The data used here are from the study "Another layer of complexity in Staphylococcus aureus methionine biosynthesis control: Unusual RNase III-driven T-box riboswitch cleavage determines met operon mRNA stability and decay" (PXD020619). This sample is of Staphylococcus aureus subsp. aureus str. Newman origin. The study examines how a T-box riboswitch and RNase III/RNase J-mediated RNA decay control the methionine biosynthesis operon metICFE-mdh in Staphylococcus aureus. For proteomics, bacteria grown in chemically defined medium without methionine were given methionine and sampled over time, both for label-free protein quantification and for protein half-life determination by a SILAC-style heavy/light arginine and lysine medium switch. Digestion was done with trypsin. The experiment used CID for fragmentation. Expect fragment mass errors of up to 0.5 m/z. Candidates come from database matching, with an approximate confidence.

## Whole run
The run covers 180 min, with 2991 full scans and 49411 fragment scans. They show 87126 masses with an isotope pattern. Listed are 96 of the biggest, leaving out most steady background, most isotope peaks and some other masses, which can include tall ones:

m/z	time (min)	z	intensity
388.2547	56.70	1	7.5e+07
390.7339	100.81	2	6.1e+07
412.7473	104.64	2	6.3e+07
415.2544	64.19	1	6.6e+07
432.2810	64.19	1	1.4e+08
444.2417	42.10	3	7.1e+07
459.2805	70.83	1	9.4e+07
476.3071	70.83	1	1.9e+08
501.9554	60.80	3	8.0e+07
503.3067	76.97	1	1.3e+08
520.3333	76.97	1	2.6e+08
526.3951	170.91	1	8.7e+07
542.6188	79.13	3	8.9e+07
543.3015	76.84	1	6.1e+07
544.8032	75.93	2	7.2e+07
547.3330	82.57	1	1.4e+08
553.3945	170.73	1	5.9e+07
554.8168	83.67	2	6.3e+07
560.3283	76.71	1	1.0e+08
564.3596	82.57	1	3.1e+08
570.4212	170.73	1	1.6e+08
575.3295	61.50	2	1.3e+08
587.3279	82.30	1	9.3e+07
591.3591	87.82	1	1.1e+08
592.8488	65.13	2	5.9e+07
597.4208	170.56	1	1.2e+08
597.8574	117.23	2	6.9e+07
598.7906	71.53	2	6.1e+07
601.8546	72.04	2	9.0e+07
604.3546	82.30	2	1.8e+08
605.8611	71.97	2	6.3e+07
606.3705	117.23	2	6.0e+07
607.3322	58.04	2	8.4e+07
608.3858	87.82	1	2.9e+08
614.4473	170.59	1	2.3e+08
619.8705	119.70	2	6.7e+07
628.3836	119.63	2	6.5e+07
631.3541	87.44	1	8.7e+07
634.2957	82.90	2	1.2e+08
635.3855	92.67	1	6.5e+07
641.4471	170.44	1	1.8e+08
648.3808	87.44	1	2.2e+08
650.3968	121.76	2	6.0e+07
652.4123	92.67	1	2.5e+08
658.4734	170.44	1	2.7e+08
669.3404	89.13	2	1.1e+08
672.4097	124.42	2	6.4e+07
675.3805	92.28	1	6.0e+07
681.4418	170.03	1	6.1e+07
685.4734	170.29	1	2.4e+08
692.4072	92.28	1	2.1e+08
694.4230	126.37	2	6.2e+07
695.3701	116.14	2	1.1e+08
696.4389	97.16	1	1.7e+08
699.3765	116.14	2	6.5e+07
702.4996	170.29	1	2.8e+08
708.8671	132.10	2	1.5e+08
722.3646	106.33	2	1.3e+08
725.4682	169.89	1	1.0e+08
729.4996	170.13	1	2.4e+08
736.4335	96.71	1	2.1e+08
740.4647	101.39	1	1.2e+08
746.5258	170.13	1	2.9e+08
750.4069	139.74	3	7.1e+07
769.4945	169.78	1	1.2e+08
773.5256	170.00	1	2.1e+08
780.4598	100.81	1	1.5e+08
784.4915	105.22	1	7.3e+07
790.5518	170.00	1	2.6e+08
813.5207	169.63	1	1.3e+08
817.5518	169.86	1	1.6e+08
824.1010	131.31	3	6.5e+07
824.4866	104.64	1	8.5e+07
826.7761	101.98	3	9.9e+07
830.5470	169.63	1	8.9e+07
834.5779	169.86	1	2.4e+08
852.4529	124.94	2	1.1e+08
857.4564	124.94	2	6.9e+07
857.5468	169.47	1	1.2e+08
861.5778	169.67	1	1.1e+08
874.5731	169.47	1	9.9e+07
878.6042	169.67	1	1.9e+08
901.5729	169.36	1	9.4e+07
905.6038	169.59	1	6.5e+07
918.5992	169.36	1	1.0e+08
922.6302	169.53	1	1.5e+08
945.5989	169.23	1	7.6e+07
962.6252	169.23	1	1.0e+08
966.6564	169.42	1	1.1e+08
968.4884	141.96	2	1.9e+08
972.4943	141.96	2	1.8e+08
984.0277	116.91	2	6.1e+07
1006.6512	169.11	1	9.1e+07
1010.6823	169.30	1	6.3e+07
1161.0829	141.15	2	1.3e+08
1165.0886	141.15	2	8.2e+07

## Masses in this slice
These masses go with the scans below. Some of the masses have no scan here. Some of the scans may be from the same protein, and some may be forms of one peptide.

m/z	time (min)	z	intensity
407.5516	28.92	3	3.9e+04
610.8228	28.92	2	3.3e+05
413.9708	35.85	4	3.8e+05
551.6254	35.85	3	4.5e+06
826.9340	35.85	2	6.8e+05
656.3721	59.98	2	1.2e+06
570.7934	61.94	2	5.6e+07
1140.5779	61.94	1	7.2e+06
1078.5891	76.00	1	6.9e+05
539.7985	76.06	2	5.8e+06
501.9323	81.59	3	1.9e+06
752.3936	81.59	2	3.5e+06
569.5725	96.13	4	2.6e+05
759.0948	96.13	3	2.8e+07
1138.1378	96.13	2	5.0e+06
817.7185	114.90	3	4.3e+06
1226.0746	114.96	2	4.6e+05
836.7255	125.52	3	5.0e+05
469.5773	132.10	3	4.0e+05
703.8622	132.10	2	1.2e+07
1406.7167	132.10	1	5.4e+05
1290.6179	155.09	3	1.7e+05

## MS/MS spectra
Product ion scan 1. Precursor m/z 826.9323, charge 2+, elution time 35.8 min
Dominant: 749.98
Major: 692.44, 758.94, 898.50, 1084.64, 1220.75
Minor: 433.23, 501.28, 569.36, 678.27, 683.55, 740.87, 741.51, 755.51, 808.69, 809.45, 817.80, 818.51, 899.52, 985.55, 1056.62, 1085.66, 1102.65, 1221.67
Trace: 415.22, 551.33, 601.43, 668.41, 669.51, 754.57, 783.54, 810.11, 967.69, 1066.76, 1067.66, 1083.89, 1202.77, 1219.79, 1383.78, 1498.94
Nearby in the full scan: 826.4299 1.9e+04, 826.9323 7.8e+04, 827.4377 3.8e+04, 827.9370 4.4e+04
Peak identities:
- y3, 433.23
- y4, 569.36
- y5, 668.41
- y6, 755.51
- b6, 783.54
- b7, 898.50
- b8, 985.55
- b9, 1084.64
- b10, 1220.75
- b11, 1383.78
- b11^2, 692.44
- b12, 1498.94
- b12^2, 749.98
- y3-H2O, 415.22
- y4-H2O, 551.33
- b10-H2O, 1202.77
- b11-H2O^2, 683.55
- a9, 1056.62
- precursor-H2O^2, 817.80
- b7 13C, 899.52
- b9 13C, 1085.66
- b10 13C, 1221.67
Sequence: R[Label:13C(6)15N(4)]LFNQNDSVK[Label:13C(6)15N(2)]YDK[Label:13C(6)15N(2)]
Confidence in the match: 99%
Other contenders: -
From: 5-methyltetrahydropteroyltriglutamate--homocysteine methyltransferase (metE, A6QE38)

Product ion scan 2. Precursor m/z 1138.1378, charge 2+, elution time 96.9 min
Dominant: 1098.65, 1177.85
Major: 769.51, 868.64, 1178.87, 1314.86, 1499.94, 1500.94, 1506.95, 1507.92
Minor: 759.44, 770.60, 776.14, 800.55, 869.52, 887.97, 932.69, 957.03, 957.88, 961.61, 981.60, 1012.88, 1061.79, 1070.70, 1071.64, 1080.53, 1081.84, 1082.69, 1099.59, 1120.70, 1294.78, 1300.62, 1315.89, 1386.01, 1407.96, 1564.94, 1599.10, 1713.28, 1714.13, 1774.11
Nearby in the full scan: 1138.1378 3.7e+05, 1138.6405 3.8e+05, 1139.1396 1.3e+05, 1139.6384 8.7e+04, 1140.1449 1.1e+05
Peak identities:
- y7, 769.51
- y8, 868.64
- y9, 981.60
- y11, 1177.85
- y12, 1314.86
- y13, 1386.01
- y14, 1499.94
- y15, 1599.10
- b9, 961.61
- b10, 1098.65
- b12, 1294.78
- b13, 1407.96
- b14, 1506.95
- b17, 1774.11
- b7-NH3, 759.44
- b10-H2O, 1080.53
- y7 13C, 770.60
- y8 13C, 869.52
- b10 13C, 1099.59
- y11 13C, 1178.87
- y12 13C, 1315.89
- y14 13C, 1500.94
- b14 13C, 1507.92
Sequence: YAQSLNVNAHPVIVGPITFVK[Label:13C(6)15N(2)]
Confidence in the match: 99%
Other contenders: -
From: 5-methyltetrahydropteroyltriglutamate--homocysteine methyltransferase (metE, A6QE38)

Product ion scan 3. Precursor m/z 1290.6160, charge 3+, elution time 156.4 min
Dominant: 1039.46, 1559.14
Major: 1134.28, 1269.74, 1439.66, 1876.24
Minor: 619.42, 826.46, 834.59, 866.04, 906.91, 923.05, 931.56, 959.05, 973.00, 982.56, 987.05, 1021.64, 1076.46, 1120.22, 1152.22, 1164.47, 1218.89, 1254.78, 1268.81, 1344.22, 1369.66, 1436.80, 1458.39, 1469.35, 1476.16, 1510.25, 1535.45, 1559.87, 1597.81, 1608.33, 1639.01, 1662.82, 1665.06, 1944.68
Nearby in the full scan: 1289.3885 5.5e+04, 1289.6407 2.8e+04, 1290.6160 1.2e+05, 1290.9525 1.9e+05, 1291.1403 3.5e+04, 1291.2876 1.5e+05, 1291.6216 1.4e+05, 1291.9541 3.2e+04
Peak identities:
- y8, 1021.64
- y12, 1439.66
- y14^2, 826.46
- y23^2, 1369.66
- y26^2, 1469.35
- y17-H2O^2, 987.05
- y16^2 or b17-H2O^2, 931.56
Sequence: EVFESLIDAGAEYIQVDEPILVTDDSESYENITR[Label:13C(6)15N(4)]
Confidence in the match: 60%
Other contenders: -
From: 5-methyltetrahydropteroyltriglutamate--homocysteine methyltransferase (metE, A6QE38), if the peptide is right

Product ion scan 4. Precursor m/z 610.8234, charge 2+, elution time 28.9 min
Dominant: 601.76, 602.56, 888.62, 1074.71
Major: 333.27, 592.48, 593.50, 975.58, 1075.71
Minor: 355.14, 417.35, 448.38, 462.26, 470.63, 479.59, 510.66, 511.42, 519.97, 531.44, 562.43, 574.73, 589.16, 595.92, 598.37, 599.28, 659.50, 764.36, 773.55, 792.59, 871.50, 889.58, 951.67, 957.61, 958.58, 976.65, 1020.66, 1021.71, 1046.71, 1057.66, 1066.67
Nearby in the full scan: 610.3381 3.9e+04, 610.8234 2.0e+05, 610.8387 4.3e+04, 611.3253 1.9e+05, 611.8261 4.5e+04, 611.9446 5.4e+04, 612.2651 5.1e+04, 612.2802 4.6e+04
Peak identities:
- y3, 333.27
- y4, 448.38
- y5, 562.43
- y8, 951.67
- b3, 417.35
- b4, 531.44
- b5, 659.50
- b6, 773.55
- b7, 888.62
- b8, 975.58
- b9, 1074.71
- b7-NH3, 871.50
- b8-H2O, 957.61
- b9-NH3, 1057.66
- precursor-H2O^2, 601.76
- b7 13C, 889.58
- b8 13C, 976.65
- b9 13C, 1075.71
Sequence: RLFNQNDSVK
Confidence in the match: 99%
Other contenders: -
From: 5-methyltetrahydropteroyltriglutamate--homocysteine methyltransferase (metE, A6QE38)

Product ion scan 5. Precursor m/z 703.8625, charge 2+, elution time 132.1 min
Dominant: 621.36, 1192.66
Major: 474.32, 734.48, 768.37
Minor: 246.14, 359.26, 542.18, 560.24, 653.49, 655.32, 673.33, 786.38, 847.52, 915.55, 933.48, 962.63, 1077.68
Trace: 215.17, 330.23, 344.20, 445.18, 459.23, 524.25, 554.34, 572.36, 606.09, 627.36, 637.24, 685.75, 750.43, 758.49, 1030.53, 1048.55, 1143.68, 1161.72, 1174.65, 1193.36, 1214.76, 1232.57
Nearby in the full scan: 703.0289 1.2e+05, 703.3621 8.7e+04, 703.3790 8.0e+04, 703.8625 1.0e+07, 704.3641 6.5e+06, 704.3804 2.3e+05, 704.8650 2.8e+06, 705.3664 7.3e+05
Peak identities:
- y2, 246.14
- y3, 359.26
- y4, 474.32
- y5, 621.36
- y6, 734.48
- y7, 847.52
- y8, 962.63
- y9, 1077.68
- y10, 1192.66
- y11^2, 653.49
- b2, 215.17
- b3, 330.23
- b4, 445.18
- b5, 560.24
- b6, 673.33
- b7, 786.38
- b8, 933.48
- b9, 1048.55
- b10, 1161.72
- b11, 1232.57
- y10-H2O, 1174.65
- b5-H2O, 542.18
- b6-H2O, 655.32
- b7-H2O, 768.37
- b8-H2O, 915.55
- b9-H2O, 1030.53
- b10-H2O, 1143.68
- b11-H2O, 1214.76
- a7, 758.49
Sequence: TIDDDLLFDIAR
Confidence in the match: 99%
Other contenders: -
From: 5-methyltetrahydropteroyltriglutamate--homocysteine methyltransferase (metE, A6QE38)

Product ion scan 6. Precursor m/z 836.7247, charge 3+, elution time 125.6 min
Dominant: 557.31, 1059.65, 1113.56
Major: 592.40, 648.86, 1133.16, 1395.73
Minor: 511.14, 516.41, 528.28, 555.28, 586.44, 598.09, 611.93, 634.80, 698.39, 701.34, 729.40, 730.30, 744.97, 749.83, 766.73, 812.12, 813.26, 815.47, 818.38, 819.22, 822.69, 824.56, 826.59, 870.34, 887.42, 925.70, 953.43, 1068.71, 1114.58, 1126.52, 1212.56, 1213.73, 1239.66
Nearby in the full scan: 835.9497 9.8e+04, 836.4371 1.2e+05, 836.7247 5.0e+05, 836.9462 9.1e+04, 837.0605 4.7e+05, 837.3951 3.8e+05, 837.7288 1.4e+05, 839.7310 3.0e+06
Peak identities:
- y5, 586.44
- y6, 701.34
- y7, 887.42
- y9, 1113.56
- y9^2, 557.31
- y10, 1212.56
- y12^2, 744.97
- y17^2, 1059.65
- b8^2, 592.40
- b9^2, 648.86
- b10, 1395.73
- b10^2, 698.39
- b16^2, 1068.71
- y7-NH3, 870.34
- y18^2 or b17^2, 1133.16
- y9 13C, 1114.58
- y10 13C, 1213.73
Sequence: [Carbamidomethyl]-WFNTNYHYIVPEWDNVEPK
Confidence in the match: 65%
Other contenders: -
From: 5-methyltetrahydropteroyltriglutamate--homocysteine methyltransferase (metE, A6QE38), if the peptide is right

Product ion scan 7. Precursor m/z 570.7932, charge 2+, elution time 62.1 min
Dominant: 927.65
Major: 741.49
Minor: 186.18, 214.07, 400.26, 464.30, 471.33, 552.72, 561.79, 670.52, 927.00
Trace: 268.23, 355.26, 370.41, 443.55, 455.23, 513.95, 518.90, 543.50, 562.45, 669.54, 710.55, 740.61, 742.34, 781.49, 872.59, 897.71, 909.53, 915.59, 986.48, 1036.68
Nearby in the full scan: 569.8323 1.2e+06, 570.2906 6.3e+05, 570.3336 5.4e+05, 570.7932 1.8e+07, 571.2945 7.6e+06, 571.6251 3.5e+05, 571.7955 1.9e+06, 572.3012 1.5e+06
Peak identities:
- y3, 355.26
- y6, 670.52
- y7, 741.49
- y8, 927.65
- y8^2, 464.30
- y9^2, 513.95
- b2, 214.07
- b3, 400.26
- b4, 471.33
- b9, 986.48
- a2, 186.18
- precursor-H2O^2, 561.79
- y7 13C, 742.34
Sequence: NVWASDIEAK[Label:13C(6)15N(2)]
Confidence in the match: 99%
Other contenders: -
From: 5-methyltetrahydropteroyltriglutamate--homocysteine methyltransferase (metE, A6QE38)

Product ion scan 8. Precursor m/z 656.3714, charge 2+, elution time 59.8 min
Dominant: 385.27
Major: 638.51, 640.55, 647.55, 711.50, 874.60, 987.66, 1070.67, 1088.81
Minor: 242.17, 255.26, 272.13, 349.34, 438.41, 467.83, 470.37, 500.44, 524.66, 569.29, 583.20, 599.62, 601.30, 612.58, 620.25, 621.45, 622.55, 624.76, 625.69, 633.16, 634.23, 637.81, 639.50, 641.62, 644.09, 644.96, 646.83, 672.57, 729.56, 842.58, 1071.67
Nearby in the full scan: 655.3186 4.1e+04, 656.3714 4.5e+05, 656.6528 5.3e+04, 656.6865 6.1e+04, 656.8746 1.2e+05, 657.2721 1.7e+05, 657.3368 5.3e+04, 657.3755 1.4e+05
Peak identities:
- y2, 242.17
- y4, 470.37
- y6, 640.55
- y7, 711.50
- y8, 874.60
- y9, 987.66
- y10, 1088.81
- b4, 438.41
- b5, 601.30
- b6, 672.57
- b7, 729.56
- b8, 842.58
- b10, 1070.67
- precursor-H2O^2, 647.55
- y6 13C, 641.62
Sequence: SK[Label:13C(6)15N(2)]TLYAGIIDGR[Label:13C(6)15N(4)]
Confidence in the match: 99%
Other contenders: -
From: 5-methyltetrahydropteroyltriglutamate--homocysteine methyltransferase (metE, A6QE38)

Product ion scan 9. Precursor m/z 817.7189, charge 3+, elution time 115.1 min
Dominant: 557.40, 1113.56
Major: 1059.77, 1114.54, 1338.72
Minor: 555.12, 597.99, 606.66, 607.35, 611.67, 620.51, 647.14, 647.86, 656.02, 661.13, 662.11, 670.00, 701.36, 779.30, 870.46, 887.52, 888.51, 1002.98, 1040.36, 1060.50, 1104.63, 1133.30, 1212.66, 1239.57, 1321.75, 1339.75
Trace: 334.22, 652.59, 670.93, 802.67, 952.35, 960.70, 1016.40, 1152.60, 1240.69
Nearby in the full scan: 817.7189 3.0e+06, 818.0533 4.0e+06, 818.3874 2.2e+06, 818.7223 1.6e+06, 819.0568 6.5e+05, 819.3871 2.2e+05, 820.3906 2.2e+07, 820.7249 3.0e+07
Peak identities:
- y6, 701.36
- y7, 887.52
- y8, 1016.40
- y9, 1113.56
- y9^2, 557.40
- y10, 1212.66
- y10^2, 606.66
- y16^2, 1002.98
- y17^2, 1059.77
- y18^2, 1133.30
- b2, 334.22
- b9, 1239.57
- b9^2, 620.51
- b10, 1338.72
- b10^2, 670.00
- b17^2, 1104.63
- y7-NH3, 870.46
- y10-H2O^2, 597.99
- b10-NH3, 1321.75
- b10-H2O^2, 661.13
- y7 13C, 888.51
- y9 13C, 1114.54
- b9 13C, 1240.69
- b10 13C, 1339.75
Sequence: WFNTNYHYIVPEWDNVEPK
Confidence in the match: 99%
Other contenders: -
From: 5-methyltetrahydropteroyltriglutamate--homocysteine methyltransferase (metE, A6QE38)

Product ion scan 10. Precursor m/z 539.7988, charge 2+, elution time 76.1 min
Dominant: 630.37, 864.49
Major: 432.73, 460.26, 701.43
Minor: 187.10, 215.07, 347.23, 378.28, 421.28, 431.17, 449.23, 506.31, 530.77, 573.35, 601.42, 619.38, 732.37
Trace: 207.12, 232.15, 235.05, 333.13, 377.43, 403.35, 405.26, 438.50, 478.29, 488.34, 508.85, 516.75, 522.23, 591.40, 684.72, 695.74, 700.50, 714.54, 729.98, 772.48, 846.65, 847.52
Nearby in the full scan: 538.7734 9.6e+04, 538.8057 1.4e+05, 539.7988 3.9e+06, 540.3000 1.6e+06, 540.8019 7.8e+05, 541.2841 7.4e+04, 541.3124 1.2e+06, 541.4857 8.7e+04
Peak identities:
- y2, 232.15
- y3, 347.23
- y4, 460.26
- y5, 573.35
- y6, 630.37
- y7, 701.43
- y8, 864.49
- y8^2, 432.73
- b2, 215.07
- b3, 378.28
- b4, 449.23
- b5, 506.31
- b6, 619.38
- b7, 732.37
- b8, 847.52
- b4-H2O, 431.17
- b5-H2O, 488.34
- b6-H2O, 601.42
- a2, 187.10
- a4, 421.28
- a6, 591.40
- precursor-H2O^2, 530.77
Sequence: TLYAGIIDGR
Confidence in the match: 99%
Other contenders: -
From: 5-methyltetrahydropteroyltriglutamate--homocysteine methyltransferase (metE, A6QE38)

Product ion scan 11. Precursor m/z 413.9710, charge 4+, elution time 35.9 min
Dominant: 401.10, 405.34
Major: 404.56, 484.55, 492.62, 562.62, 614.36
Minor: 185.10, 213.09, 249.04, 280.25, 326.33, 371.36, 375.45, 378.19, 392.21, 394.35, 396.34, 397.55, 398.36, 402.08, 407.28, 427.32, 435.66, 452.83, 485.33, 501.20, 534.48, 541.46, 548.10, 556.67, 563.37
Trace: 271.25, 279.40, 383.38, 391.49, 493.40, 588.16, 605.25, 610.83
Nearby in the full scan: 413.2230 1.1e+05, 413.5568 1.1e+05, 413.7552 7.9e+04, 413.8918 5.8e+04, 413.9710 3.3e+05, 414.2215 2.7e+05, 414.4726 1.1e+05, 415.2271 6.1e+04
Peak identities:
- y6^2, 378.19
- y7^2, 435.66
- y8^2, 492.62
- y9^2, 556.67
- b2, 280.25
- b3, 427.32
- b4, 541.46
- b4^2, 271.25
- b6^2, 392.21
- b10^2, 610.83
Sequence: R[Label:13C(6)15N(4)]LFNQNDSVK[Label:13C(6)15N(2)]YDK[Label:13C(6)15N(2)]
Confidence in the match: 99%
Other contenders: -
From: 5-methyltetrahydropteroyltriglutamate--homocysteine methyltransferase (metE, A6QE38)

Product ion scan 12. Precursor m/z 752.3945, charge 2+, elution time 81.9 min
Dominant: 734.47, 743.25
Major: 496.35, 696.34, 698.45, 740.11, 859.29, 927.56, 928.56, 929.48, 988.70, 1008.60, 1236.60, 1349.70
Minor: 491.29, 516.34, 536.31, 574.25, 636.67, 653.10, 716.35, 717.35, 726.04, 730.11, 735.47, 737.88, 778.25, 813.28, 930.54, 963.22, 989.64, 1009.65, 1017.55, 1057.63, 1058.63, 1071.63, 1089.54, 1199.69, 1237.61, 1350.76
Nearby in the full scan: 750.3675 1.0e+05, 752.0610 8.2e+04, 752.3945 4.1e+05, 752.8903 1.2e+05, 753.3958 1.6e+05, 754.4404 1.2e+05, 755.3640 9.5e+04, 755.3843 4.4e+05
Peak identities:
- y4, 516.34
- y8, 1008.60
- b4, 496.35
- b6, 696.34
- b9, 1089.54
- b10, 1236.60
- b11, 1349.70
- b9-H2O, 1071.63
- precursor-H2O^2, 743.25
- y8 13C, 1009.65
- b10 13C, 1237.61
- b11 13C, 1350.76
Sequence: R[Label:13C(6)15N(4)]ITDEAYETFLK[Label:13C(6)15N(2)]
Confidence in the match: 99%
Other contenders: -
From: 5-methyltetrahydropteroyltriglutamate--homocysteine methyltransferase (metE, A6QE38)

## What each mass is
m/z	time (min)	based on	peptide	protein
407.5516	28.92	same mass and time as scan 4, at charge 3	RLFNQNDSVK	metE
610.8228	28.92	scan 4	RLFNQNDSVK	metE
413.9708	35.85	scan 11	R[Label:13C(6)15N(4)]LFNQNDSVK[Label:13C(6)15N(2)]YDK[Label:13C(6)15N(2)]	metE
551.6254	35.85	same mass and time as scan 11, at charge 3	R[Label:13C(6)15N(4)]LFNQNDSVK[Label:13C(6)15N(2)]YDK[Label:13C(6)15N(2)]	metE
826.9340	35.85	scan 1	R[Label:13C(6)15N(4)]LFNQNDSVK[Label:13C(6)15N(2)]YDK[Label:13C(6)15N(2)]	metE
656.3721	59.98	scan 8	SK[Label:13C(6)15N(2)]TLYAGIIDGR[Label:13C(6)15N(4)]	metE
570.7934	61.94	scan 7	NVWASDIEAK[Label:13C(6)15N(2)]	metE
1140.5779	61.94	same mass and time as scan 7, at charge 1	NVWASDIEAK[Label:13C(6)15N(2)]	metE
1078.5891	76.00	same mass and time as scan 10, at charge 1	TLYAGIIDGR	metE
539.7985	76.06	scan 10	TLYAGIIDGR	metE
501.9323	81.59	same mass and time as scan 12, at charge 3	R[Label:13C(6)15N(4)]ITDEAYETFLK[Label:13C(6)15N(2)]	metE
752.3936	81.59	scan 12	R[Label:13C(6)15N(4)]ITDEAYETFLK[Label:13C(6)15N(2)]	metE
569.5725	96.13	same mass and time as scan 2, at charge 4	YAQSLNVNAHPVIVGPITFVK[Label:13C(6)15N(2)]	metE
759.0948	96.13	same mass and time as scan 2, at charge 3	YAQSLNVNAHPVIVGPITFVK[Label:13C(6)15N(2)]	metE
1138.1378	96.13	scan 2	YAQSLNVNAHPVIVGPITFVK[Label:13C(6)15N(2)]	metE
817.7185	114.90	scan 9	WFNTNYHYIVPEWDNVEPK	metE
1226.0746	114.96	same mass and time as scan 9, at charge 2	WFNTNYHYIVPEWDNVEPK	metE
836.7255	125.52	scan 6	[Carbamidomethyl]-WFNTNYHYIVPEWDNVEPK (uncertain)	metE, if the peptide is right
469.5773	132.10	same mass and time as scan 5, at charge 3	TIDDDLLFDIAR	metE
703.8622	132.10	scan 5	TIDDDLLFDIAR	metE
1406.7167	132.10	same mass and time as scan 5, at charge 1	TIDDDLLFDIAR	metE
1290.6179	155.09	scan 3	EVFESLIDAGAEYIQVDEPILVTDDSESYENITR[Label:13C(6)15N(4)] (uncertain)	metE, if the peptide is right

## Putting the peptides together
- Scans 1, 2, 4, 5, 7, 8, 9, 10, 11 and 12: 9 peptides of 5-methyltetrahydropteroyltriglutamate--homocysteine methyltransferase (metE, A6QE38). These scans cover residues 89-100, 113-131, 143-163, 278-299, 356-368 and 440-451 of its 742 residues. Scans 3 and 6 may belong here too.